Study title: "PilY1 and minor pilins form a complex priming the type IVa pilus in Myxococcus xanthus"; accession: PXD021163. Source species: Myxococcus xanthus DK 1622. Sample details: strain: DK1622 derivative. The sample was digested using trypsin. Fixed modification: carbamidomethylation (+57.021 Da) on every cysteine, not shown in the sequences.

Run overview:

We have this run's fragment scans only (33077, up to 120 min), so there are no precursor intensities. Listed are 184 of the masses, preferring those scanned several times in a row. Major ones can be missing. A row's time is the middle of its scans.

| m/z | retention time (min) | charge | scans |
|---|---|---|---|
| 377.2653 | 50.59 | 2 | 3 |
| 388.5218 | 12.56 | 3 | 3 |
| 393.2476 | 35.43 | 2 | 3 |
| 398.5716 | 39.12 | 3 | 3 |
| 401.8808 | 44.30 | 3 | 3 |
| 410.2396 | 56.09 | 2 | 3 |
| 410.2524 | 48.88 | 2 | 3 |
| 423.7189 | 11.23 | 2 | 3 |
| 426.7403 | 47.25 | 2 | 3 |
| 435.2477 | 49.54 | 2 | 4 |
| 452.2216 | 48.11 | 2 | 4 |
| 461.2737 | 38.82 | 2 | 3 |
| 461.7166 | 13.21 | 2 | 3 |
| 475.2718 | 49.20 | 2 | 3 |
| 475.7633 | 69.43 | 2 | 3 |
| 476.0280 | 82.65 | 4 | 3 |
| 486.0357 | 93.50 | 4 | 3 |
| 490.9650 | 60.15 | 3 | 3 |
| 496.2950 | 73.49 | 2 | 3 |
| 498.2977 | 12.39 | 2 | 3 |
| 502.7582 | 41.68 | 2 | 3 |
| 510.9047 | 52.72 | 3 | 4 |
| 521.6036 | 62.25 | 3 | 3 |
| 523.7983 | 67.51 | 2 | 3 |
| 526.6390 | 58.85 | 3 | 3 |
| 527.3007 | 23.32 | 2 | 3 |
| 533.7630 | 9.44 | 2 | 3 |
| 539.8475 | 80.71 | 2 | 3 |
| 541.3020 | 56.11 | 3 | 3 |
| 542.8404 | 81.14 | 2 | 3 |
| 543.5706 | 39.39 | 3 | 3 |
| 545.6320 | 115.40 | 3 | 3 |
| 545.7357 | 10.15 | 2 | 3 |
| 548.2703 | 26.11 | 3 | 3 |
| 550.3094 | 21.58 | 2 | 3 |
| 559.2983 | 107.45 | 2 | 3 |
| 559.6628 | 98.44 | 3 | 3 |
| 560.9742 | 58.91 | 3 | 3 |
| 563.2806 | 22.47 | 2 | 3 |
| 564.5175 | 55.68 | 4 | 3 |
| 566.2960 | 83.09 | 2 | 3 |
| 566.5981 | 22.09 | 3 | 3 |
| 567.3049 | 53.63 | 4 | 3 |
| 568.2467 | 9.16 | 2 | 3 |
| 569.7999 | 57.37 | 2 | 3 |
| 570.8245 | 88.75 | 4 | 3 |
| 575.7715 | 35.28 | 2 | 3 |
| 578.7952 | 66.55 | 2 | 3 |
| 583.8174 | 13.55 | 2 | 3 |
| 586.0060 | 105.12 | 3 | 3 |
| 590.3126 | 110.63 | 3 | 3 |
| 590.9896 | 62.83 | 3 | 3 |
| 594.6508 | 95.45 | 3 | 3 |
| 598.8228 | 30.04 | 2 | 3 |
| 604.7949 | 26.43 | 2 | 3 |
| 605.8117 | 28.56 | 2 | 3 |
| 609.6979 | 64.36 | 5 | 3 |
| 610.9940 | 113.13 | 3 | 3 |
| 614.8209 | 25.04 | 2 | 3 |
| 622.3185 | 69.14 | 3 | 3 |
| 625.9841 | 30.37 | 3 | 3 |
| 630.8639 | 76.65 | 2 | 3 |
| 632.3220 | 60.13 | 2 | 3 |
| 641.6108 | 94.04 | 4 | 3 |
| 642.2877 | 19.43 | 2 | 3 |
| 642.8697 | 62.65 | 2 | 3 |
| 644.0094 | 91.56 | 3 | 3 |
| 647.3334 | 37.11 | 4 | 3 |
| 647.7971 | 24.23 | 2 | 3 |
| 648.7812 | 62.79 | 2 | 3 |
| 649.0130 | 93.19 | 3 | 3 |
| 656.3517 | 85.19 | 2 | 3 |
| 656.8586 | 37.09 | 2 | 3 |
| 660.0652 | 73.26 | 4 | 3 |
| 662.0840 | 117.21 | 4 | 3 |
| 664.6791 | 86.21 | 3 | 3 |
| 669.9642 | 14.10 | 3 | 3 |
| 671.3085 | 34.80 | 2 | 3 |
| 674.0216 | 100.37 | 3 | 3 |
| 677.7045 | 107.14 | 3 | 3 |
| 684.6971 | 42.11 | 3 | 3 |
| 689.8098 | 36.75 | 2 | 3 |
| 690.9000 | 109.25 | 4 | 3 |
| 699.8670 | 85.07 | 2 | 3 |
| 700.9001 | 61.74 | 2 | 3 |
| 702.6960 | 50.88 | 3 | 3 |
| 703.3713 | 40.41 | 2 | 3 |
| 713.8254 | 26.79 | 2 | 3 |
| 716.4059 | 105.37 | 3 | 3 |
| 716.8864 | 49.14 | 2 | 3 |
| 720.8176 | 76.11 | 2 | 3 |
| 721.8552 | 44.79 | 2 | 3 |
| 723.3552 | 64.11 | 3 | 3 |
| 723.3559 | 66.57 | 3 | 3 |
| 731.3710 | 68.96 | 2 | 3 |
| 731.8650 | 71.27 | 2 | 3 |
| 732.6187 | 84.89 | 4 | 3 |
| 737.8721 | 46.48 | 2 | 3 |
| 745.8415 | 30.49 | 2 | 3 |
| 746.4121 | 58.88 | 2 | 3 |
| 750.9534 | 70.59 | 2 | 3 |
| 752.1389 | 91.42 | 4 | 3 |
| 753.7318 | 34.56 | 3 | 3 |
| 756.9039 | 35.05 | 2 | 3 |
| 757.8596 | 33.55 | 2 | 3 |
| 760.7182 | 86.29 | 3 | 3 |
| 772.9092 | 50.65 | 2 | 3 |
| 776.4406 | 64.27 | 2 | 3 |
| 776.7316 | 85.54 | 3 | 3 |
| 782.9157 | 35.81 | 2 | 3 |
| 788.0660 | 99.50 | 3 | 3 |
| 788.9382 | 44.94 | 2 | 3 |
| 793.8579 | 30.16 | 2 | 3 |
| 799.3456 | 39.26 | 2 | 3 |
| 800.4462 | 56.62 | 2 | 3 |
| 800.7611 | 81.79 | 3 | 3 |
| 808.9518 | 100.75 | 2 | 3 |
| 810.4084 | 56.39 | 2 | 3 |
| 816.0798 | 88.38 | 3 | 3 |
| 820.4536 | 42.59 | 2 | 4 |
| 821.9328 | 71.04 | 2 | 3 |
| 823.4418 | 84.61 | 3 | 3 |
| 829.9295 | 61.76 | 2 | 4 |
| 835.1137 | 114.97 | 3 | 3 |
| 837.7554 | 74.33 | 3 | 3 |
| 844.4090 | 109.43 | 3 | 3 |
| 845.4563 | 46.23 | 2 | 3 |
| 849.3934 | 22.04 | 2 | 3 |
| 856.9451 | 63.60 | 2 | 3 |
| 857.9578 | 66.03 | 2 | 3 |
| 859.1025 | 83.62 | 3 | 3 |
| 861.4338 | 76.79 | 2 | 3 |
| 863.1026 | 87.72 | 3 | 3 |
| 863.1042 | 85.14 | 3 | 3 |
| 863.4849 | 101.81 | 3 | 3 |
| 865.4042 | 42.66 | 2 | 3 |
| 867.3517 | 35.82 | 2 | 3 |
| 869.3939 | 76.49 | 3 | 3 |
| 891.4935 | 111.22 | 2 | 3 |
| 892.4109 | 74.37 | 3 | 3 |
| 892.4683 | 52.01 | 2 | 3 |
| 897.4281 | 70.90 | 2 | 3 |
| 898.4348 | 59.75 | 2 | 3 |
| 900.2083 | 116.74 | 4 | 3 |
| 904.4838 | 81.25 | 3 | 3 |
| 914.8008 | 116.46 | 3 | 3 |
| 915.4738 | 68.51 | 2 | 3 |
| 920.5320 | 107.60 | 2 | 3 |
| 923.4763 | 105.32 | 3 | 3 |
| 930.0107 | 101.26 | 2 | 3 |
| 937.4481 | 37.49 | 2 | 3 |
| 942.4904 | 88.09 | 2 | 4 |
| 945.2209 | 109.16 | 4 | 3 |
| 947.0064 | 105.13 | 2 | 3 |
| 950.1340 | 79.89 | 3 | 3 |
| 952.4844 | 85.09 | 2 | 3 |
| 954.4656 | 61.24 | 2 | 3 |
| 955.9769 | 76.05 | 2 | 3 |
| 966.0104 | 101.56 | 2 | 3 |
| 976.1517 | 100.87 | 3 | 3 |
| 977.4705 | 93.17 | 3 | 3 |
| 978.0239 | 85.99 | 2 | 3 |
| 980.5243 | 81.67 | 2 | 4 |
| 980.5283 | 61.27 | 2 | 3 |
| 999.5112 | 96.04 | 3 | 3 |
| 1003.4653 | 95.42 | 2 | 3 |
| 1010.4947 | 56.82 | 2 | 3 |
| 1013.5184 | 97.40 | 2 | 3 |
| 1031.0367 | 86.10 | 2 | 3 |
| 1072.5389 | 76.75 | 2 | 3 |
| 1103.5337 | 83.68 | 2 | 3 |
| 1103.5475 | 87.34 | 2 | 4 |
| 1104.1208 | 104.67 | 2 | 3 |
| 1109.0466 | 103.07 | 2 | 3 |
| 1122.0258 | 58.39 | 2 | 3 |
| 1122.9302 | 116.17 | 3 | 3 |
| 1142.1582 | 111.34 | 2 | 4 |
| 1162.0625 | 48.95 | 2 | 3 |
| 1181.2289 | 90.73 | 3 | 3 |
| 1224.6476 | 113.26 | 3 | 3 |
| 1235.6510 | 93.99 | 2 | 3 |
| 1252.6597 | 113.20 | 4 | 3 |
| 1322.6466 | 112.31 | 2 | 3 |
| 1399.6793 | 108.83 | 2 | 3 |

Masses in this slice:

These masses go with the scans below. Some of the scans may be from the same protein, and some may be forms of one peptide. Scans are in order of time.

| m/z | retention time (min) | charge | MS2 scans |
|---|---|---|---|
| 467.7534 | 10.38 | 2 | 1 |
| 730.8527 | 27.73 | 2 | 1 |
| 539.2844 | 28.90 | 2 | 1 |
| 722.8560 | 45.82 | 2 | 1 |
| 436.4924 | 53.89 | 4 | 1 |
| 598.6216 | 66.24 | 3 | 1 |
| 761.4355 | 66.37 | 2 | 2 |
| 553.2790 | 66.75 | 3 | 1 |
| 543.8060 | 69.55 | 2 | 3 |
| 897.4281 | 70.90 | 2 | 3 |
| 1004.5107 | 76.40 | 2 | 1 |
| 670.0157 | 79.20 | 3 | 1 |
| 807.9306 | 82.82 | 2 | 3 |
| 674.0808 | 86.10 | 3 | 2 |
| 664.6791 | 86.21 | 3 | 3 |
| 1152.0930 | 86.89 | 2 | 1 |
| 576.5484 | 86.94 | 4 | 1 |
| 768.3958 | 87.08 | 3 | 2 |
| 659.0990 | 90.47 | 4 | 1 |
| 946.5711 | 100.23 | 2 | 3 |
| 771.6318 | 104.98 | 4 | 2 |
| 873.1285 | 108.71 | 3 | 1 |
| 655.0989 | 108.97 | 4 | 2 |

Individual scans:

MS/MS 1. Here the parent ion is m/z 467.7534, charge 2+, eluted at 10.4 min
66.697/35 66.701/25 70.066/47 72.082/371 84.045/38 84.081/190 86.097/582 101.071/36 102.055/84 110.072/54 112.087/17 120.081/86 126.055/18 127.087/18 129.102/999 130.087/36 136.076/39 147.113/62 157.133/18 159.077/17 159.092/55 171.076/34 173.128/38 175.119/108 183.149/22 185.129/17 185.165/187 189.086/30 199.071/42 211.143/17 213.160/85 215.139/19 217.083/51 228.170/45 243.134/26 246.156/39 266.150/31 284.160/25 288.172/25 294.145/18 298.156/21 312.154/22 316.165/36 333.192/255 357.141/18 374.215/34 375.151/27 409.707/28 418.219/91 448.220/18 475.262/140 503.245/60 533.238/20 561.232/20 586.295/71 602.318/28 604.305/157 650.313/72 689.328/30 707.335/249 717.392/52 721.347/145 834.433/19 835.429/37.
Fragment annotation:
mz,ion
147.113,y1 +K
333.192,y2 +W
448.220,y3 +D
650.313,y5 +TT
707.335,y6 +G
835.429,y7 +K
418.219,y7++
228.170,b2 +VK
602.318,b6
129.102,y1-H2O
130.087,y1-NH3
316.165,y2-NH3
689.328,y6-H2O
409.707,y7-NH3++
211.143,b2-NH3
375.151,GTTD internal
72.082,immonium V
84.081,immonium K-NH3
159.092,immonium W
Peptide: VKGTTDWK
ID confidence: 99%
From: Malate dehydrogenase (mdh, Q6ZZC6)

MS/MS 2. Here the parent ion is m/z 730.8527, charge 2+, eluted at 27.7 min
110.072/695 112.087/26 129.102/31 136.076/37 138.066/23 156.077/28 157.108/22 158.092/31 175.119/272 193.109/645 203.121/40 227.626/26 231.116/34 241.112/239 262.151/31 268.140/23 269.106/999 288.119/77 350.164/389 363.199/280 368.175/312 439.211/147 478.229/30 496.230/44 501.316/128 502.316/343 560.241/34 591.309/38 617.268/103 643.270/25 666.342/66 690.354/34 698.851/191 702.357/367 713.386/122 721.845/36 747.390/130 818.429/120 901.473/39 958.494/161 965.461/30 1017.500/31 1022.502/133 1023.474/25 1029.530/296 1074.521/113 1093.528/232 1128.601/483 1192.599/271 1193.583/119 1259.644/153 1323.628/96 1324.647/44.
Fragment annotation:
mz,ion
175.119,y1 +R
262.151,y2 +S
363.199,y3 +T
478.229,y4 +D
591.309,y5 +L
747.390,y7 +GV
818.429,y8 +A
965.461,y9 +M[Oxidation]
1022.502,y10 +G
1093.528,y11 +A
1192.599,y12 +V
1323.628,y13 +M
269.106,b2 +HM
368.175,b3 +V
439.211,b4 +A
496.230,b5 +G
643.270,b6 +M[Oxidation]
157.108,y1-H2O
158.092,y1-NH3
901.473,y9-CH4SO
958.494,y10-CH4SO
1029.530,y11-CH4SO
1128.601,y12-CH4SO
1259.644,y13-CH4SO
350.164,b3-H2O
241.112,a2
698.851,precursor-CH4SO++
721.845,precursor-H2O++
203.121,MV-CO internal
231.116,MV internal
110.072,immonium H
112.087,immonium R-NH3
Peptide: HMVAGM[Oxidation]AGVLDTSR
ID confidence: 99%
From: Malate dehydrogenase (mdh, Q6ZZC6)

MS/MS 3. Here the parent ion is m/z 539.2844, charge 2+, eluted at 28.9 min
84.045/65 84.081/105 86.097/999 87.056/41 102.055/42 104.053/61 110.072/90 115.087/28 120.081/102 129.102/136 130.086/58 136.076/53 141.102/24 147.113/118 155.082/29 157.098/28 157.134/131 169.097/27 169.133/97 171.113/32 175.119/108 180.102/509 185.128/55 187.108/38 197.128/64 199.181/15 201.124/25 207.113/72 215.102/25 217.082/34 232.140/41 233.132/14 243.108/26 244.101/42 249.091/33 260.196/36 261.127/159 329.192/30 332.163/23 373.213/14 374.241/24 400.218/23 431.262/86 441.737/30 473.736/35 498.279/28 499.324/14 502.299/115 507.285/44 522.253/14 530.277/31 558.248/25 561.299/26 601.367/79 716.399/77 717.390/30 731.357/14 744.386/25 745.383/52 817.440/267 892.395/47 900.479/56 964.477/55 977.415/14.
Fragment annotation:
mz,ion
147.113,y1 +K
260.196,y2 +I
374.241,y3 +N
431.262,y4 +G
502.299,y5 +A
601.367,y6 +V
716.399,y7 +D
817.440,y8 +T
964.477,y9 +M[Oxidation]
261.127,b2 +IM[Oxidation]
129.102,y1-H2O
130.086,y1-NH3
400.218,y8-H2O++
900.479,y9-CH4SO
473.736,y9-H2O++
197.128,b2-CH4SO
233.132,a2
507.285,precursor-CH4SO++
530.277,precursor-H2O++
171.113,VA internal
187.108,DV-CO internal
215.102,DV internal
217.082,TD internal
243.108,AGN internal
249.091,M[Oxidation]T internal
84.081,immonium K-NH3
86.097,immonium L/I
87.056,immonium N
104.053,immonium M
Peptide: IM[Oxidation]TDVAGNIK
ID confidence: 99%
From: Malate dehydrogenase (mdh, Q6ZZC6)

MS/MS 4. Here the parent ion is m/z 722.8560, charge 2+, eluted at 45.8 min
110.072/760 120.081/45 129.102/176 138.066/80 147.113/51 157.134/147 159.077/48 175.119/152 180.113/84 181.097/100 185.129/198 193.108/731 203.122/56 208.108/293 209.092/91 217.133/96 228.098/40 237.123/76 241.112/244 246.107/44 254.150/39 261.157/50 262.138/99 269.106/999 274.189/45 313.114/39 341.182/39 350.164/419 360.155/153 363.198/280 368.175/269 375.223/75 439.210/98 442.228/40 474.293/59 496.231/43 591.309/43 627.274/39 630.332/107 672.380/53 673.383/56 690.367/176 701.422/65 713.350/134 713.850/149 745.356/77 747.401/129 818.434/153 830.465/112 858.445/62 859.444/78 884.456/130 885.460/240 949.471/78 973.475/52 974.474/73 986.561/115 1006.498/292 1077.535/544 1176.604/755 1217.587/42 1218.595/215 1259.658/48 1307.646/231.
Compared with scan 2, this peptide measures about 15.99 Da lighter. The peaks in common include scan 2's b3, b4, b5, y1, y3, y5, y7 and y8. Shifted by that mass: scan 2's b6 to 627.274, y9 to 949.471, y10 to 1006.498, y11 to 1077.535, y12 to 1176.604.
Fragment annotation:
mz,ion
175.119,y1 +R
363.198,y3 +TS
591.309,y5 +LD
747.401,y7 +GV
818.434,y8 +A
949.471,y9 +M
1006.498,y10 +G
1077.535,y11 +A
1176.604,y12 +V
1307.646,y13 +M
269.106,b2 +HM
368.175,b3 +V
439.210,b4 +A
496.231,b5 +G
627.274,b6 +M
350.164,b3-H2O
241.112,a2
713.850,precursor-H2O++
110.072,immonium H
Peptide: HMVAGMAGVLDTSR
ID confidence: 99%
From: Malate dehydrogenase (mdh, Q6ZZC6)
Likely co-fragmented peptide: QPPFDLDAQQQR [z=2] - y5 630.332, y6 745.356, y7 858.445, y8 973.475, y10 1217.587

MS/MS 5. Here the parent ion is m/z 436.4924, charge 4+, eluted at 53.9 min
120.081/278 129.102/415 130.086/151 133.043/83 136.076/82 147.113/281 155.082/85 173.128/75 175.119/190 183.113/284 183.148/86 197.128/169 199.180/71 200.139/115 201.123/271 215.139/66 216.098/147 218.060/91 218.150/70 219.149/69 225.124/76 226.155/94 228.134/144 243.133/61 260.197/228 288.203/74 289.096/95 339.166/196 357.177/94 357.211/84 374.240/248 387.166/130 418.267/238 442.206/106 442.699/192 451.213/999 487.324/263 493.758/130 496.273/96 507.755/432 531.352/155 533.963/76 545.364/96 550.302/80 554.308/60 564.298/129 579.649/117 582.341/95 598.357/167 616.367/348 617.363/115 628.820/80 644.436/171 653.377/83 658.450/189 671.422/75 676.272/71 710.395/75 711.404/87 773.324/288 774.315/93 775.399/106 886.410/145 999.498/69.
Fragment annotation:
mz,ion
147.113,y1 +K
260.197,y2 +L
374.240,y3 +N
487.324,y4 +I
616.367,y5 +E
226.155,b2 +KP
451.213,b8++
507.755,b9++ +L
564.298,b10++ +L
628.820,b11++ +E
129.102,y1-H2O
130.086,y1-NH3
357.211,y3-NH3
598.357,y5-H2O
442.206,b8-H2O++
442.699,b8-NH3++
339.166,EIN-H2O internal
357.177,EIN internal
Peptide: KPGMSREDLLEINLK
ID confidence: 99%
From: Malate dehydrogenase (mdh, Q6ZZC6)

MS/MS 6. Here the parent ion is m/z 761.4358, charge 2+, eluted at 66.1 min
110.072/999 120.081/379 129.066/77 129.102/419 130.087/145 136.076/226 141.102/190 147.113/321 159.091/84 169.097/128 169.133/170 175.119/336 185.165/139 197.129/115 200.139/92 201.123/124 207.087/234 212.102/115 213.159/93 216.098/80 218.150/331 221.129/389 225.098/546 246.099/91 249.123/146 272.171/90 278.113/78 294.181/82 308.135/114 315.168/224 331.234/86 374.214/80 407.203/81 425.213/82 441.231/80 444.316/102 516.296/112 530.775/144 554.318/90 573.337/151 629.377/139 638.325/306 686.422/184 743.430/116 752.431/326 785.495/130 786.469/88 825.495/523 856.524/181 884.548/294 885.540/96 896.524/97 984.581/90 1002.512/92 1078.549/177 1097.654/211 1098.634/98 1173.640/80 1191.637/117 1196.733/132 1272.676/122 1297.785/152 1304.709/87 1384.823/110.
Fragment annotation:
mz,ion
147.113,y1 +K
218.150,y2 +A
331.234,y3 +I
444.316,y4 +L
884.548,y8
1097.654,y11 +GGV
1196.733,y12 +V
1297.785,y13 +T
1384.823,y14 +S
225.098,b2 +HS
425.213,b4 +TV
638.325,b7 +GGV
1078.549,b11
1191.637,b12 +L
1304.709,b13 +I
129.102,y1-H2O
130.087,y1-NH3
200.139,y2-H2O
201.123,y2-NH3
207.087,b2-H2O
308.135,b3-H2O
407.203,b4-H2O
530.775,b11-H2O++
1173.640,b12-H2O
752.431,precursor-H2O++
169.133,VP-CO internal
197.129,VP internal
315.168,TVGG internal
441.231,PLTE internal
554.318,PLTEL internal
110.072,immonium H
Peptide: HSTVGGVPLTELIAK
ID confidence: 99%
From: Malate dehydrogenase (mdh, Q6ZZC6)

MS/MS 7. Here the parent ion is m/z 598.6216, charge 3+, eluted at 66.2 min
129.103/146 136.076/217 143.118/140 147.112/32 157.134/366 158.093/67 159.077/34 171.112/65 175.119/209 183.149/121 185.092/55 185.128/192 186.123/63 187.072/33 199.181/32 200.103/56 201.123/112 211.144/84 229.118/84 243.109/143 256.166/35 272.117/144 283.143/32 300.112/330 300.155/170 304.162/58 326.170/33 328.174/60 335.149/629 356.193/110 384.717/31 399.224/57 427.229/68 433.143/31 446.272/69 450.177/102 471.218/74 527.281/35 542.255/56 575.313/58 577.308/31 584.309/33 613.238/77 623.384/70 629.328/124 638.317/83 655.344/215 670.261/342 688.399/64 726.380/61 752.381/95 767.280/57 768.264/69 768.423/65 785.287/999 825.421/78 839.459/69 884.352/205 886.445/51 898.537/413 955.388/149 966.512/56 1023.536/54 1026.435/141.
Fragment annotation:
mz,ion
175.119,y1 +R
335.149,y2 +C
450.177,y3 +D
613.238,y4 +Y
670.261,y5 +G
785.287,y6 +D
884.352,y7 +V
955.388,y8 +A
1026.435,y9 +A
185.128,b2 +AL
300.155,b3 +D
527.281,b5 +IN
655.344,b6 +Q
768.423,b7 +L
839.459,b8 +A
158.093,y1-NH3
767.280,y6-H2O
768.264,y6-NH3
638.317,b6-NH3
157.134,a2
143.118,AV-CO internal
171.112,AV internal
201.123,LD-CO internal
229.118,LD internal
243.109,NQ internal
256.166,LAA internal
356.193,INQ internal
427.229,NQLA internal
471.218,DINQ internal
136.076,immonium Y
Peptide: ALDINQLAAVDGYDCR
ID confidence: 99%
From: Malate dehydrogenase (mdh, Q6ZZC6)

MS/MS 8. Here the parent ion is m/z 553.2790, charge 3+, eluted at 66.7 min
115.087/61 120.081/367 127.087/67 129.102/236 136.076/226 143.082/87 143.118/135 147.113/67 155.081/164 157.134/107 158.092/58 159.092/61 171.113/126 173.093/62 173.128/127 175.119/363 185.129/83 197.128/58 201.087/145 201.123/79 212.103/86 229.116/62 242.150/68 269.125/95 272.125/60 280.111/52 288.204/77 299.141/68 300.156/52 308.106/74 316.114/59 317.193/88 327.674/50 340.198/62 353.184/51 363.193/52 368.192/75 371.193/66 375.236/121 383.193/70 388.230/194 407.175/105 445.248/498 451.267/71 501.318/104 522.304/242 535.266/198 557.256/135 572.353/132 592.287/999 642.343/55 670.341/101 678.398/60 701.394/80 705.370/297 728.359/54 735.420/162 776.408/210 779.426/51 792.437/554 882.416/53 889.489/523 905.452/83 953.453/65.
Fragment annotation:
mz,ion
175.119,y1 +R
288.204,y2 +I
375.236,y3 +S
535.266,y4 +C
592.287,y5 +G
705.370,y6 +L
776.408,y7 +A
905.452,y8 +E
882.416,b7
953.453,b8 +A
158.092,y1-NH3
242.150,ALG internal
272.125,AEA internal
300.156,VAE internal
371.193,VAEA internal
407.175,CFV internal
120.081,immonium F
Peptide: FKCFVAEALGCSIR
ID confidence: 98%
From: Malate dehydrogenase (mdh, Q6ZZC6)

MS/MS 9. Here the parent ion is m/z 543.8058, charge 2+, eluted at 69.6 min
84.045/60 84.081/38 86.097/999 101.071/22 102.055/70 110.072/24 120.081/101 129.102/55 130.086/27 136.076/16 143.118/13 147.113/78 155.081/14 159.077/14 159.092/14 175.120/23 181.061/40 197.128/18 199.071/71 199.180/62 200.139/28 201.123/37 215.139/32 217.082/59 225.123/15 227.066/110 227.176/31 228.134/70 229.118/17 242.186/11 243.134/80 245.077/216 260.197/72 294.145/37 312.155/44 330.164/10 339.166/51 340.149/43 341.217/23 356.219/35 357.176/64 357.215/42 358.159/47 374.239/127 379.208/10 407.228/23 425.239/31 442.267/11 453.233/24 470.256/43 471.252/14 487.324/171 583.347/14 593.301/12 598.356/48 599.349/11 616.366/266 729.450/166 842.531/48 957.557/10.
Against scan 5, the neutral mass is about 656.34 Da lighter. The peaks in common include that scan's y1, y2, y3, y4 and y5.
Fragment annotation:
mz,ion
147.113,y1 +K
260.197,y2 +L
374.239,y3 +N
487.324,y4 +I
616.366,y5 +E
729.450,y6 +L
842.531,y7 +L
957.557,y8 +D
245.077,b2 +ED
358.159,b3 +L
129.102,y1-H2O
130.086,y1-NH3
242.186,y2-H2O
357.215,y3-NH3
598.356,y5-H2O
227.066,b2-H2O
340.149,b3-H2O
453.233,b4-H2O
102.055,a1
217.082,a2
330.164,a3
199.180,LL-CO internal
200.139,IN-CO internal
201.123,DL-CO internal
215.139,LE-CO internal
225.123,LE-H2O internal
227.176,LL internal
228.134,IN internal
229.118,DL internal
243.134,LE internal
339.166,EIN-H2O internal
341.217,INL internal
356.219,LLE internal
357.176,EIN internal
84.045,immonium E-H2O
84.081,immonium K-NH3
86.097,immonium L/I
Peptide: EDLLEINLK
ID confidence: 99%
From: Malate dehydrogenase (mdh, Q6ZZC6)

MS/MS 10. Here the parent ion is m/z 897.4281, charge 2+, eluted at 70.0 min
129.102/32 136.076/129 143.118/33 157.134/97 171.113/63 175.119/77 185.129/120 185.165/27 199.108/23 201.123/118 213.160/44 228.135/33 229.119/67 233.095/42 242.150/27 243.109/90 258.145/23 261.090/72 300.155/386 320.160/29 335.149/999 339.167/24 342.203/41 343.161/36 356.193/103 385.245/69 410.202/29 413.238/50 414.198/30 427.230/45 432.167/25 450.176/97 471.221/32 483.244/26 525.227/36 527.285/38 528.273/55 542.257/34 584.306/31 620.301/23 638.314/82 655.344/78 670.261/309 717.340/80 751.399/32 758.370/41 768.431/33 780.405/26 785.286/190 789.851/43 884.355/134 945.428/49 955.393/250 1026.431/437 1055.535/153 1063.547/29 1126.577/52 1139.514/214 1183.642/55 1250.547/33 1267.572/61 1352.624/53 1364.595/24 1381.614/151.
Same neutral mass as scan 7, at another charge, but 4 min later. Shared peaks include that scan's y1, y2, y3, y5, y6, y7, y8 and y9.
Fragment annotation:
mz,ion
175.119,y1 +R
335.149,y2 +C
450.176,y3 +D
670.261,y5 +GY
785.286,y6 +D
884.355,y7 +V
955.393,y8 +A
1026.431,y9 +A
1139.514,y10 +L
1267.572,y11 +Q
1381.614,y12 +N
185.129,b2 +AL
300.155,b3 +D
413.238,b4 +I
527.285,b5 +N
655.344,b6 +Q
768.431,b7 +L
432.167,y3-H2O
1250.547,y11-NH3
1364.595,y12-NH3
638.314,b6-NH3
751.399,b7-NH3
157.134,a2
385.245,a4
143.118,AV-CO internal
171.113,AV internal
201.123,LD-CO internal
228.135,IN internal
229.119,LD internal
242.150,QL internal
243.109,NQ internal
342.203,LDI internal
343.161,DIN internal
356.193,INQ internal
427.230,NQLA internal
471.221,DINQ internal
136.076,immonium Y
Peptide: ALDINQLAAVDGYDCR
ID confidence: 99%
From: Malate dehydrogenase (mdh, Q6ZZC6)

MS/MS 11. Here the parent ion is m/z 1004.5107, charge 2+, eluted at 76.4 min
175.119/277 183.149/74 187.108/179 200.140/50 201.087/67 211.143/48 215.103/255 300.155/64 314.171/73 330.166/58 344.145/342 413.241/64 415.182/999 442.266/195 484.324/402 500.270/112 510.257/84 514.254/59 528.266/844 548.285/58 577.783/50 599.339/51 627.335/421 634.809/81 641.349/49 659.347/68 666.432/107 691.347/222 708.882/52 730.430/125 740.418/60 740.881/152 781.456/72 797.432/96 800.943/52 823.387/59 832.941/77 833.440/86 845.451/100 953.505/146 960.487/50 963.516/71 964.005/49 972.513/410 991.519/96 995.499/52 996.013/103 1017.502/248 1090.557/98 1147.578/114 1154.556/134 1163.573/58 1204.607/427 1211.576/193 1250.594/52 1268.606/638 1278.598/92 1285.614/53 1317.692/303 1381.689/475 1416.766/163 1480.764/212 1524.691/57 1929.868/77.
Fragment annotation:
mz,ion
175.119,y1 +R
484.324,y4 +PLV
730.430,y6 +M[Oxidation]V
845.451,y7 +D
960.487,y8 +D
1017.502,y9 +G
1154.556,y10 +H
577.783,y10++
1211.576,y11 +G
1268.606,y12 +G
634.809,y12++
1381.689,y13 +L
691.347,y13++
1480.764,y14 +V
740.881,y14++
832.941,y16++ +AL
215.103,b2 +DV
344.145,b3 +E
415.182,b4 +A
528.266,b5 +L
627.335,b6 +V
740.418,b7 +L
797.432,b8 +G
991.519,b10 +GH
1163.573,b12 +GD
1278.598,b13 +D
1524.691,b15 +M[Oxidation]V
666.432,y6-CH4SO
781.456,y7-CH4SO
953.505,y9-CH4SO
1090.557,y10-CH4SO
1147.578,y11-CH4SO
1204.607,y12-CH4SO
1250.594,y12-H2O
1317.692,y13-CH4SO
659.347,y13-CH4SO++
1416.766,y14-CH4SO
708.882,y14-CH4SO++
800.943,y16-CH4SO++
510.257,b5-H2O
187.108,a2
500.270,a5
599.339,a6
972.513,precursor-CH4SO++
995.499,precursor-H2O++
183.149,PL-CO internal
201.087,EA internal
211.143,PL internal
300.155,VEA internal
314.171,EAL internal
413.241,VEAL internal
833.440,y16++ isotope
Peptide: DVEALVLGGHGDDM[Oxidation]VPLVR
ID confidence: 99%
From: Malate dehydrogenase (mdh, Q6ZZC6)

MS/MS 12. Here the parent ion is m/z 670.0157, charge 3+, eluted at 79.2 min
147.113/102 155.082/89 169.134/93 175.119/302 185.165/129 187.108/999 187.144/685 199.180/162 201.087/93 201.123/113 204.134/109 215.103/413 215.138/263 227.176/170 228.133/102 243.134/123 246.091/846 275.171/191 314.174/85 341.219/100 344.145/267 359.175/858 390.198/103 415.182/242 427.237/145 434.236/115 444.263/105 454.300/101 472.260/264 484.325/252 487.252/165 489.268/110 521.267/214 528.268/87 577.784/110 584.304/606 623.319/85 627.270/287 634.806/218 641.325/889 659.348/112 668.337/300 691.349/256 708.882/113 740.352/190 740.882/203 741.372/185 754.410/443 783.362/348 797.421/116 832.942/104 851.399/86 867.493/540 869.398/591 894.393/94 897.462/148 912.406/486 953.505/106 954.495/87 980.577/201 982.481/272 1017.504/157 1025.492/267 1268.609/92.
The same neutral mass as scan 11, at another charge, but 3 min later. The peaks in common include scan 11's y4, y9, y10++, y12, y12++, y13++, y14++ and y16++.
Fragment annotation:
mz,ion
175.119,y1 +R
484.325,y4 +PLV
1017.504,y9
577.784,y10++ +H
1268.609,y12 +GG
634.806,y12++
691.349,y13++ +L
740.882,y14++ +V
797.421,y15++ +L
832.942,y16++ +A
897.462,y17++ +E
215.103,b2 +DV
344.145,b3 +E
415.182,b4 +A
528.268,b5 +L
953.505,y9-CH4SO
659.348,y13-CH4SO++
708.882,y14-CH4SO++
187.108,a2
228.133,LGG internal
Peptide: DVEALVLGGHGDDM[Oxidation]VPLVR
ID confidence: 90%
From: Malate dehydrogenase (mdh, Q6ZZC6)

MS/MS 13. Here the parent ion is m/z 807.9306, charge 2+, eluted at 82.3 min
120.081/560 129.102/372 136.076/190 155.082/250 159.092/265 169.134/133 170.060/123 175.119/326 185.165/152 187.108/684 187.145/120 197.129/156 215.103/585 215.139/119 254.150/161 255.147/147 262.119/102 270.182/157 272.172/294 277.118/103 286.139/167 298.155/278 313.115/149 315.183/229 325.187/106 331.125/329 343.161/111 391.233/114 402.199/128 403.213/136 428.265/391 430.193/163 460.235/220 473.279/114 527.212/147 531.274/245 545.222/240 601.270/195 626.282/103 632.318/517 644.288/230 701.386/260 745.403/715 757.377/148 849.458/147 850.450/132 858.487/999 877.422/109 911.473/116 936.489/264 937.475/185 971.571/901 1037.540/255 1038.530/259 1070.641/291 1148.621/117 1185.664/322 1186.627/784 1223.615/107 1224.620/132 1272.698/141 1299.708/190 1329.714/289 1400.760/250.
Fragment annotation:
mz,ion
175.119,y1 +R
272.172,y2 +P
403.213,y3 +M
460.235,y4 +G
531.274,y5 +A
632.318,y6 +T
745.403,y7 +I
858.487,y8 +I
971.571,y9 +I
1070.641,y10 +V
1185.664,y11 +D
1272.698,y12 +S
1329.714,y13 +G
1400.760,y14 +A
215.103,b2 +DV
286.139,b3 +A
343.161,b4 +G
430.193,b5 +S
545.222,b6 +D
644.288,b7 +V
757.377,b8 +I
255.147,y2-NH3
527.212,b6-H2O
626.282,b7-H2O
187.108,a2
402.199,a5
187.145,IT-CO internal
197.129,IT-H2O internal
215.139,IT internal
331.125,AGSD internal
Peptide: DVAGSDVIIITAGMPR
ID confidence: 99%
From: Malate dehydrogenase (mdh, Q6ZZC6)

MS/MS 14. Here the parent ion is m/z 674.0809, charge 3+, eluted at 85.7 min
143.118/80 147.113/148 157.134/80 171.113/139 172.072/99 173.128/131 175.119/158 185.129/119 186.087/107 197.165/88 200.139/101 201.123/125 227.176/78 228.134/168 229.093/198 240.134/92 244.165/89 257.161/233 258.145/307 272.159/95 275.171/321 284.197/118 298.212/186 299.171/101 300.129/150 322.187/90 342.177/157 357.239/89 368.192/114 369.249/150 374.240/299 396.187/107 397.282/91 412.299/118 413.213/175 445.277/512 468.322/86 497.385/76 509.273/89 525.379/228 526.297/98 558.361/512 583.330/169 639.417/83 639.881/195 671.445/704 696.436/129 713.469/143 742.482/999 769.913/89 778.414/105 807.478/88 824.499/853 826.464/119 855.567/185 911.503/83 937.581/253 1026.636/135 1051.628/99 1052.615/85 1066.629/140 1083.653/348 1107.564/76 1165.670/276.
Fragment annotation:
mz,ion
147.113,y1 +K
275.171,y2 +Q
374.240,y3 +V
445.277,y4 +A
558.361,y5 +L
671.445,y6 +L
742.482,y7 +A
855.567,y8 +L
1026.636,y10 +GN
1083.653,y11 +G
525.379,b5
639.417,b7 +GG
696.436,b8 +G
824.499,b9 +Q
937.581,b10 +I
1051.628,b12 +GG
1165.670,b13 +N
639.881,b14++ +L
257.161,y2-H2O
258.145,y2-NH3
1066.629,y11-NH3
807.478,b9-NH3
497.385,a5
143.118,IG-CO internal
157.134,LA-CO internal
171.113,IG internal
172.072,GN internal
185.129,LA internal
186.087,GQ internal
200.139,NL-CO internal
227.176,LI internal
228.134,NL internal
229.093,GGN internal
284.197,IGL internal
298.212,LAL internal
299.171,GQI internal
300.129,GGGQ internal
342.177,IGGN internal
369.249,ALLA internal
397.282,IGLI internal
Peptide: KIGLIGGGQIGGNLALLAVQK
ID confidence: 99%
From: Malate dehydrogenase (mdh, Q6ZZC6)

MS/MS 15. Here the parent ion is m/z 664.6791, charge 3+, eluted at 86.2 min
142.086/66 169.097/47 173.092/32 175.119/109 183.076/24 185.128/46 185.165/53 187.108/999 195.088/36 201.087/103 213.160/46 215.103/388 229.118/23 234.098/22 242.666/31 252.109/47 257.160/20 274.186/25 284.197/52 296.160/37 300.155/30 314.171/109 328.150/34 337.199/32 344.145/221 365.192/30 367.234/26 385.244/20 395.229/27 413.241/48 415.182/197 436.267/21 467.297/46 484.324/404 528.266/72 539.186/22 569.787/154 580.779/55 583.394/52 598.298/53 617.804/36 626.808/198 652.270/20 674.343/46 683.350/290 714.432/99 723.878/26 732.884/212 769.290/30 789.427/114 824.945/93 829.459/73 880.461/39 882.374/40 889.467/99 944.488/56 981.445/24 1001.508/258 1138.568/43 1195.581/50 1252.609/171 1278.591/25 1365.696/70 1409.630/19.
Compared with scan 11, this peptide measures about 15.99 Da lighter. Shared peaks include scan 11's b2, b3, b4, b5, b13, y1 and y4. Shifted by that mass: scan 11's y6 to 714.432, y7 to 829.459, y8 to 944.488, y9 to 1001.508, y10 to 1138.568.
Fragment annotation:
mz,ion
175.119,y1 +R
274.186,y2 +V
484.324,y4 +PL
242.666,y4++
583.394,y5 +V
714.432,y6 +M
829.459,y7 +D
944.488,y8 +D
1001.508,y9 +G
1138.568,y10 +H
569.787,y10++
1195.581,y11 +G
598.298,y11++
1252.609,y12 +G
626.808,y12++
1365.696,y13 +L
683.350,y13++
732.884,y14++ +V
789.427,y15++ +L
824.945,y16++ +A
889.467,y17++ +E
215.103,b2 +DV
344.145,b3 +E
415.182,b4 +A
528.266,b5 +L
1278.591,b13
1409.630,b14 +M
257.160,y2-NH3
467.297,y4-NH3
617.804,y12-H2O++
674.343,y13-H2O++
723.878,y14-H2O++
880.461,y17-H2O++
187.108,a2
173.092,EA-CO internal
183.076,EA-H2O internal
185.128,AL internal
185.165,LV-CO internal
195.088,GH internal
201.087,EA internal
213.160,LV internal
229.118,VE internal
252.109,GGH internal
284.197,ALV internal
296.160,EAL-H2O internal
300.155,VEA internal
314.171,EAL internal
365.192,LGGH internal
413.241,VEAL internal
Peptide: DVEALVLGGHGDDMVPLVR
ID confidence: 99%
From: Malate dehydrogenase (mdh, Q6ZZC6)

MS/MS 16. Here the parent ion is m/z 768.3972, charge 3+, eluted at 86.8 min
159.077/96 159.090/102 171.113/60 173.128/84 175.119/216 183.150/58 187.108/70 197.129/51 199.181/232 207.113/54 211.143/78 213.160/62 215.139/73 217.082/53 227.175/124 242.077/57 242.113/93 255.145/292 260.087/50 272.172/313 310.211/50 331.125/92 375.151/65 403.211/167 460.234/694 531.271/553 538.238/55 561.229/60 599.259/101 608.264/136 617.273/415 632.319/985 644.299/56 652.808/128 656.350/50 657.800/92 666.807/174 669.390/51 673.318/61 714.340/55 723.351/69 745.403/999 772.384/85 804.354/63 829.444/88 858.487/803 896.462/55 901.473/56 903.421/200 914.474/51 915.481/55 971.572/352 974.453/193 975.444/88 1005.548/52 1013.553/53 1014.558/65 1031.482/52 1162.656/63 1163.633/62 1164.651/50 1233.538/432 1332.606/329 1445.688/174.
Compared with scan 13, this peptide measures about 688.32 Da heavier. Shared peaks include scan 13's y2, y3, y4, y5, y6, y7, y8 and y9. Shifted by that mass: scan 13's b2 to 903.421 (b8 here), b3 to 974.453 (b9 here), b4 to 1031.482 (b10 here), b6 to 1233.538 (b12 here), b7 to 1332.606 (b13 here).
Fragment annotation:
mz,ion
175.119,y1 +R
272.172,y2 +P
403.211,y3 +M
460.234,y4 +G
531.271,y5 +A
632.319,y6 +T
745.403,y7 +I
858.487,y8 +I
971.572,y9 +I
159.077,b2 +GT
375.151,b4 +TD
561.229,b5 +W
804.354,b7 +KD
903.421,b8 +V
974.453,b9 +A
1031.482,b10 +G
1233.538,b12 +SD
617.273,b12++
1332.606,b13 +V
666.807,b13++
1445.688,b14 +I
723.351,b14++
255.145,y2-NH3
242.113,b3-H2O
608.264,b12-H2O++
657.800,b13-H2O++
714.340,b14-H2O++
171.113,VA internal
197.129,IT-H2O internal
199.181,II-CO internal
213.160,VI internal
215.139,IT internal
217.082,TD internal
227.175,II internal
242.077,GSD-H2O internal
260.087,GSD internal
331.125,AGSD internal
159.090,immonium W
Peptide: GTTDWKDVAGSDVIIITAGMPR
ID confidence: 99%
From: Malate dehydrogenase (mdh, Q6ZZC6)

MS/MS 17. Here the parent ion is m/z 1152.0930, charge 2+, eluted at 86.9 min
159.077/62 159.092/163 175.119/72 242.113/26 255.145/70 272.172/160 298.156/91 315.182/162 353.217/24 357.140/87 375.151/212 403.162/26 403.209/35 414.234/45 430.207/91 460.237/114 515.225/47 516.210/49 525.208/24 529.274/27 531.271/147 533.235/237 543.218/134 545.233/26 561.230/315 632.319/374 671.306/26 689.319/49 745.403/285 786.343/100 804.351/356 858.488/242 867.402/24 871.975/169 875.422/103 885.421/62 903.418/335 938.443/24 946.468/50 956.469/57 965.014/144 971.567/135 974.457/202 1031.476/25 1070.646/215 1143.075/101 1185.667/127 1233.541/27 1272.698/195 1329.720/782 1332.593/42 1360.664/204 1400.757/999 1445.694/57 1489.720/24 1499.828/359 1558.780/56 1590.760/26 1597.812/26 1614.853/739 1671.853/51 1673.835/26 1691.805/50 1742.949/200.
Same neutral mass as scan 16, at another charge and at about the same time. Shared peaks include scan 16's y2, y3, y4, y5, y6, y7, y8 and y9.
Fragment annotation:
mz,ion
175.119,y1 +R
272.172,y2 +P
403.209,y3 +M
460.237,y4 +G
531.271,y5 +A
632.319,y6 +T
745.403,y7 +I
858.488,y8 +I
971.567,y9 +I
1070.646,y10 +V
1185.667,y11 +D
1272.698,y12 +S
1329.720,y13 +G
1400.757,y14 +A
1499.828,y15 +V
1614.853,y16 +D
1742.949,y17 +K
871.975,y17++
965.014,y18++ +W
159.077,b2 +GT
375.151,b4 +TD
561.230,b5 +W
689.319,b6 +K
804.351,b7 +D
903.418,b8 +V
974.457,b9 +A
1031.476,b10 +G
1233.541,b12 +SD
1445.694,b14 +VI
1558.780,b15 +I
1671.853,b16 +I
255.145,y2-NH3
1597.812,y16-NH3
242.113,b3-H2O
357.140,b4-H2O
543.218,b5-H2O
786.343,b7-H2O
533.235,a5
875.422,a8
946.468,a9
1143.075,precursor-H2O++
315.182,WK internal
403.162,TDW internal
414.234,KDVA internal
430.207,DWK internal
529.274,WKDV internal
545.233,DWKD internal
159.092,immonium W
Peptide: GTTDWKDVAGSDVIIITAGMPR
ID confidence: 99%
From: Malate dehydrogenase (mdh, Q6ZZC6)

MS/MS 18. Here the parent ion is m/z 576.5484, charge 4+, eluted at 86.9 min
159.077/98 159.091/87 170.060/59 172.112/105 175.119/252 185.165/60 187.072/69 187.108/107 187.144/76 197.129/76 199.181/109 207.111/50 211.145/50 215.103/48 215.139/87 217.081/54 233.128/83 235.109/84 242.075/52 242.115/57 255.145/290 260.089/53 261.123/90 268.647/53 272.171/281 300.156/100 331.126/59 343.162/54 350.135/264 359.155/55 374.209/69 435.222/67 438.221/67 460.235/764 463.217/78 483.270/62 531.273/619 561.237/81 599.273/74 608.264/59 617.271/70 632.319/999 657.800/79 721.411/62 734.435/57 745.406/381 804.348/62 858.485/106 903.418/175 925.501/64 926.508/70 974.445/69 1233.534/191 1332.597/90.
The same neutral mass as scan 16, at another charge and at about the same time. Shared peaks include that scan's b13, y1, y2, y4, y5, y6, y7 and y8.
Fragment annotation:
mz,ion
175.119,y1 +R
272.171,y2 +P
460.235,y4 +GM
531.273,y5 +A
632.319,y6 +T
745.406,y7 +I
858.485,y8 +I
159.077,b2 +GT
561.237,b5 +TDW
804.348,b7 +KD
903.418,b8 +V
974.445,b9 +A
1233.534,b12 +GSD
617.271,b12++
1332.597,b13 +V
255.145,y2-NH3
242.115,b3-H2O
608.264,b12-H2O++
657.800,b13-H2O++
187.108,DV-CO internal
187.144,IT-CO internal
197.129,IT-H2O internal
215.103,DV internal
215.139,IT internal
217.081,TD internal
242.075,GSD-H2O internal
260.089,GSD internal
331.126,AGSD internal
343.162,DVAG internal
359.155,GSDV internal
159.091,immonium W
Peptide: GTTDWKDVAGSDVIIITAGMPR
ID confidence: 99%
From: Malate dehydrogenase (mdh, Q6ZZC6)

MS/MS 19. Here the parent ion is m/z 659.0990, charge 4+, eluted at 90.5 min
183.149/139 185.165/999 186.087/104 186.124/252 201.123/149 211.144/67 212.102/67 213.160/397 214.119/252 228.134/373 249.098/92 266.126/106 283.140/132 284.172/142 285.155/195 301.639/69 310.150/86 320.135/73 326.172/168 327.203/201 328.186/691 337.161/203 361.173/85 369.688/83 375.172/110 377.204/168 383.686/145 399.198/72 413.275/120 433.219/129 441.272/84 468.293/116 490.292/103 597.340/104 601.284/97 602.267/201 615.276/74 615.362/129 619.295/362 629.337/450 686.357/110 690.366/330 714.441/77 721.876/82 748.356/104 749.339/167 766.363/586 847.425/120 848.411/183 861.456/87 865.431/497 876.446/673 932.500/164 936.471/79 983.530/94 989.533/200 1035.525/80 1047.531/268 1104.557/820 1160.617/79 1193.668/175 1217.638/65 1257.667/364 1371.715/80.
Fragment annotation:
mz,ion
284.172,y2 +HK
468.293,y4 +AL
615.362,y5 +F
932.500,y8 +AM[Oxidation]V
1047.531,y9 +D
1160.617,y10 +L
1257.667,y11 +P
629.337,y11++
1371.715,y12 +N
686.357,y12++
721.876,y13++ +A
266.126,b2 +QH
337.161,b3 +A
619.295,b6 +PNA
310.150,b6++
766.363,b7 +F
383.686,b7++
865.431,b8 +V
433.219,b8++
983.530,y9-CH4SO
1193.668,y11-CH4SO
597.340,y11-CH4SO++
249.098,b2-NH3
320.135,b3-NH3
601.284,b6-H2O
602.267,b6-NH3
301.639,b6-NH3++
748.356,b7-H2O
749.339,b7-NH3
375.172,b7-NH3++
847.425,b8-H2O
848.411,b8-NH3
183.149,PL-CO internal
186.087,NA internal
186.124,NV-CO internal
211.144,PL internal
212.102,PN internal
214.119,NV internal
228.134,IN internal
283.140,APN internal
285.155,NVA internal
326.172,PLD internal
327.203,VIN internal
399.198,NVAN internal
Peptide: QHAPNAFVINVANPLDAM[Oxidation]VFALHK
ID confidence: 99%
From: Malate dehydrogenase (mdh, Q6ZZC6)
Likely co-fragmented peptide: VIDIWAEITEK [z=2] - b2 213.160, b3 328.186, y3 377.204, b4 441.272, y6 690.366, y7 876.446, y8 989.533, y9 1104.557, y10 1217.638

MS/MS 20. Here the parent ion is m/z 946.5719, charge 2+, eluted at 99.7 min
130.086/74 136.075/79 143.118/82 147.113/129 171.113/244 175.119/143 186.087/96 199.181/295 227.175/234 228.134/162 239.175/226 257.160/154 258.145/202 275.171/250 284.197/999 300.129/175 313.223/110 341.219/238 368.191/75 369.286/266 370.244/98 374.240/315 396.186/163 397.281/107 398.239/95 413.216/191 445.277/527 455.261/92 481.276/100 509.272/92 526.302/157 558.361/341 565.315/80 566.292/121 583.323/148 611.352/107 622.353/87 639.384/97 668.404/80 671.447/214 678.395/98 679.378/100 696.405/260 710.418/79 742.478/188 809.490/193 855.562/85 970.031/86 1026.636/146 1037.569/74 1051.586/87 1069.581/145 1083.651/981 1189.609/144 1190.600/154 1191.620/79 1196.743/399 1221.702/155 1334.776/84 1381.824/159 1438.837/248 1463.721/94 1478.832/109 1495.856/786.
Relative to scan 14, the neutral mass is about 128.09 Da lighter. The peaks in common include scan 14's y3, y4, y5, y6, y7, y8, y10 and y11. Moved by the same mass: that scan's b5 to 397.281 (b4 here), b9 to 696.405 (b8 here), b10 to 809.490 (b9 here), b13 to 1037.569 (b12 here).
Fragment annotation:
mz,ion
147.113,y1 +K
275.171,y2 +Q
374.240,y3 +V
445.277,y4 +A
558.361,y5 +L
671.447,y6 +L
742.478,y7 +A
855.562,y8 +L
1026.636,y10 +GN
1083.651,y11 +G
1196.743,y12 +I
1381.824,y14 +GQ
1438.837,y15 +G
1495.856,y16 +G
171.113,b2 +IG
284.197,b3 +L
397.281,b4 +I
696.405,b8
809.490,b9 +I
1037.569,b12 +GGN
1221.702,b14 +LA
1334.776,b15 +L
130.086,y1-NH3
257.160,y2-H2O
258.145,y2-NH3
1478.832,y16-NH3
678.395,b8-H2O
679.378,b8-NH3
143.118,a2
369.286,a4
668.404,a8
186.087,GQ internal
199.181,LI-CO internal
227.175,LI internal
228.134,NL internal
300.129,GGGQ internal
341.219,GLIG internal
Peptide: IGLIGGGQIGGNLALLAVQK
ID confidence: 99%
From: Malate dehydrogenase (mdh, Q6ZZC6)

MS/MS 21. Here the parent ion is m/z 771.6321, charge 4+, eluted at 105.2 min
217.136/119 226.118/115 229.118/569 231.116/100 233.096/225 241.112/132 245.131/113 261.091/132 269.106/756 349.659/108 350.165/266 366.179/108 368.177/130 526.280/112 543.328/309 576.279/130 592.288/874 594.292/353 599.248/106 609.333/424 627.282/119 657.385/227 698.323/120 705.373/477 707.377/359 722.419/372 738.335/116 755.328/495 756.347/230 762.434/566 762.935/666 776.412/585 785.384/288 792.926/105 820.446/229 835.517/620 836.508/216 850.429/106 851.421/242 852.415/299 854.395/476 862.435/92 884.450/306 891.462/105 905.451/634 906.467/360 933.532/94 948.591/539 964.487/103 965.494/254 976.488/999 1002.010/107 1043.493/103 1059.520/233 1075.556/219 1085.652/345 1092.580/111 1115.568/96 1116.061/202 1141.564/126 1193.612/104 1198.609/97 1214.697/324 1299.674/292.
Against scan 8, the neutral mass is about 1425.68 Da heavier. The peaks in common include scan 8's y5, y6, y7 and y8.
Fragment annotation:
mz,ion
592.288,y5
705.373,y6 +L
776.412,y7 +A
905.451,y8 +E
976.488,y9 +A
1075.556,y10 +V
1115.568,y19++
1193.612,y21++ +GV
269.106,b2 +HM
368.177,b3 +V
627.282,b6 +AGM
698.323,b7 +A
349.659,b7++
755.328,b8 +G
854.395,b9 +V
851.421,b16++
850.429,b24+++
350.165,b3-H2O
241.112,a2
1116.061,y19++ isotope
Peptide: HMVAGMAGVLDTSRFKCFVAEALGCSIR
ID confidence: 99%
From: Malate dehydrogenase (mdh, Q6ZZC6)

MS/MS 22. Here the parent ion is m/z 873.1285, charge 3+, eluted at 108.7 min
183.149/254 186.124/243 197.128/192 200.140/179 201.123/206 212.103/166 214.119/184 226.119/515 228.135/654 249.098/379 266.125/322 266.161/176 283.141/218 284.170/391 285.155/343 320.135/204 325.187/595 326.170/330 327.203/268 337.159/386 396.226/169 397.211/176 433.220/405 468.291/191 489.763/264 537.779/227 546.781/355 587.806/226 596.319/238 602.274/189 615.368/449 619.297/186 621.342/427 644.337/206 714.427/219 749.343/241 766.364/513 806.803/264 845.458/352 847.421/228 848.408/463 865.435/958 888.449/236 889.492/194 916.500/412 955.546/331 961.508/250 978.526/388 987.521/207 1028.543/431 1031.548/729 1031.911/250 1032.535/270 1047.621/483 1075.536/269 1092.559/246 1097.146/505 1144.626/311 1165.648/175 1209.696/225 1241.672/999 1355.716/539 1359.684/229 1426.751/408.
Against scan 19, the neutral mass is about 16.00 Da lighter. Recurring here: scan 19's b3, b6, b7, b8, b8++, y2, y4 and y5. Moved by the same mass, divided by the ion's charge: that scan's y8 to 916.500, y9 to 1031.548, y10 to 1144.626, y11 to 1241.672, y11++ to 621.342.
Fragment annotation:
mz,ion
284.170,y2 +HK
468.291,y4 +AL
615.368,y5 +F
714.427,y6 +V
845.458,y7 +M
916.500,y8 +A
1031.548,y9 +D
1144.626,y10 +L
1241.672,y11 +P
621.342,y11++
1355.716,y12 +N
1426.751,y13 +A
266.125,b2 +QH
337.159,b3 +A
619.297,b6 +PNA
766.364,b7 +F
865.435,b8 +V
433.220,b8++
978.526,b9 +I
489.763,b9++
1092.559,b10 +N
546.781,b10++
596.319,b11++ +V
1075.536,b20++
266.161,y2-H2O
249.098,b2-NH3
320.135,b3-NH3
602.274,b6-NH3
749.343,b7-NH3
847.421,b8-H2O
848.408,b8-NH3
961.508,b9-NH3
537.779,b10-H2O++
587.806,b11-NH3++
1359.684,b13-NH3
186.124,NV-CO internal
200.140,IN-CO internal
212.103,PN internal
214.119,NV internal
228.135,IN internal
283.141,APN internal
285.155,NVA internal
325.187,NPL internal
326.170,PLD internal
327.203,VIN internal
396.226,ANPL internal
397.211,PLDA internal
Peptide: QHAPNAFVINVANPLDAMVFALHK
ID confidence: 99%
From: Malate dehydrogenase (mdh, Q6ZZC6)

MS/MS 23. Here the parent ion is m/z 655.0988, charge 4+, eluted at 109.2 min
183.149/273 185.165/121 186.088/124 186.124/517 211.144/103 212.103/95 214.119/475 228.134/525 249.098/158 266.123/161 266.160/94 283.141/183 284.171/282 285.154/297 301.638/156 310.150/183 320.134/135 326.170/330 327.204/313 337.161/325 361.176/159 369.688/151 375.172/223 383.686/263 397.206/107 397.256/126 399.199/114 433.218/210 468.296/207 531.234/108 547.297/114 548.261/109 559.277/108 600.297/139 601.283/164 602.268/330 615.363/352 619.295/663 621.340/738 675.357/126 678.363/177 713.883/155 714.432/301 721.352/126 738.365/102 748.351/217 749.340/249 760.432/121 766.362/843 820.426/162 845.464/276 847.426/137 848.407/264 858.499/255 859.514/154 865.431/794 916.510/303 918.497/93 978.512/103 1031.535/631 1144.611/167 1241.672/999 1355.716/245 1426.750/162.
Same neutral mass as scan 22, in a different charge state. Recurring here: that scan's y7, y8, y9, y10, y11, y11++, y12 and y13.
Fragment annotation:
mz,ion
284.171,y2 +HK
397.256,y3 +L
468.296,y4 +A
615.363,y5 +F
714.432,y6 +V
845.464,y7 +M
916.510,y8 +A
1031.535,y9 +D
1144.611,y10 +L
1241.672,y11 +P
621.340,y11++
1355.716,y12 +N
678.363,y12++
1426.750,y13 +A
713.883,y13++
820.426,y15++ +NV
547.297,y15+++
266.123,b2 +QH
337.161,b3 +A
548.261,b5 +PN
619.295,b6 +A
310.150,b6++
766.362,b7 +F
383.686,b7++
865.431,b8 +V
433.218,b8++
978.512,b9 +I
266.160,y2-H2O
249.098,b2-NH3
320.134,b3-NH3
531.234,b5-NH3
601.283,b6-H2O
602.268,b6-NH3
301.638,b6-NH3++
748.351,b7-H2O
749.340,b7-NH3
375.172,b7-NH3++
847.426,b8-H2O
848.407,b8-NH3
738.365,a7
183.149,PL-CO internal
186.088,NA internal
186.124,NV-CO internal
211.144,PL internal
212.103,PN internal
214.119,NV internal
228.134,IN internal
283.141,APN internal
285.154,NVA internal
326.170,PLD internal
327.204,VIN internal
397.206,PLDA internal
399.199,NVAN internal
Peptide: QHAPNAFVINVANPLDAMVFALHK
ID confidence: 99%
From: Malate dehydrogenase (mdh, Q6ZZC6)

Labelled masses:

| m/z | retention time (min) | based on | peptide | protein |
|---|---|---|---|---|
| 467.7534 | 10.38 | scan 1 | VKGTTDWK | mdh |
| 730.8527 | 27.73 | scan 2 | HMVAGM[Oxidation]AGVLDTSR | mdh |
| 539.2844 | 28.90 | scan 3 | IM[Oxidation]TDVAGNIK | mdh |
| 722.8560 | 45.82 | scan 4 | HMVAGMAGVLDTSR | mdh |
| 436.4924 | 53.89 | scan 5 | KPGMSREDLLEINLK | mdh |
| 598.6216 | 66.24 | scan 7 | ALDINQLAAVDGYDCR | mdh |
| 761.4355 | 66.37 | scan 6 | HSTVGGVPLTELIAK | mdh |
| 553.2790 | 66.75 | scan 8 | FKCFVAEALGCSIR | mdh |
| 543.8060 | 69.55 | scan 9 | EDLLEINLK | mdh |
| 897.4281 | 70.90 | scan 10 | ALDINQLAAVDGYDCR | mdh |
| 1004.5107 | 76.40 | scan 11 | DVEALVLGGHGDDM[Oxidation]VPLVR | mdh |
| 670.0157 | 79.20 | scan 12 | DVEALVLGGHGDDM[Oxidation]VPLVR | mdh |
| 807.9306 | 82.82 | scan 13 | DVAGSDVIIITAGMPR | mdh |
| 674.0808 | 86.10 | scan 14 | KIGLIGGGQIGGNLALLAVQK | mdh |
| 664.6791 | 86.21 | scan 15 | DVEALVLGGHGDDMVPLVR | mdh |
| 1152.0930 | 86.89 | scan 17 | GTTDWKDVAGSDVIIITAGMPR | mdh |
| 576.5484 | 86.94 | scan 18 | GTTDWKDVAGSDVIIITAGMPR | mdh |
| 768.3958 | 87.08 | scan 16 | GTTDWKDVAGSDVIIITAGMPR | mdh |
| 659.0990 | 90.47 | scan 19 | QHAPNAFVINVANPLDAM[Oxidation]VFALHK | mdh |
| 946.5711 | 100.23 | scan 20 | IGLIGGGQIGGNLALLAVQK | mdh |
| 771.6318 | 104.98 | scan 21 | HMVAGMAGVLDTSRFKCFVAEALGCSIR | mdh |
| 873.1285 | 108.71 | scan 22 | QHAPNAFVINVANPLDAMVFALHK | mdh |
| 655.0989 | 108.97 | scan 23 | QHAPNAFVINVANPLDAMVFALHK | mdh |

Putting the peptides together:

- Scans 1, 2, 3, 4, 5, 6, 7, 8, 9, 10, 11, 12, 13, 14, 15, 16, 17, 18, 19, 20, 21, 22 and 23: 15 peptides of Malate dehydrogenase (mdh, Q6ZZC6). These scans cover residues 8-28, 49-137 and 144-205 of its 314 residues.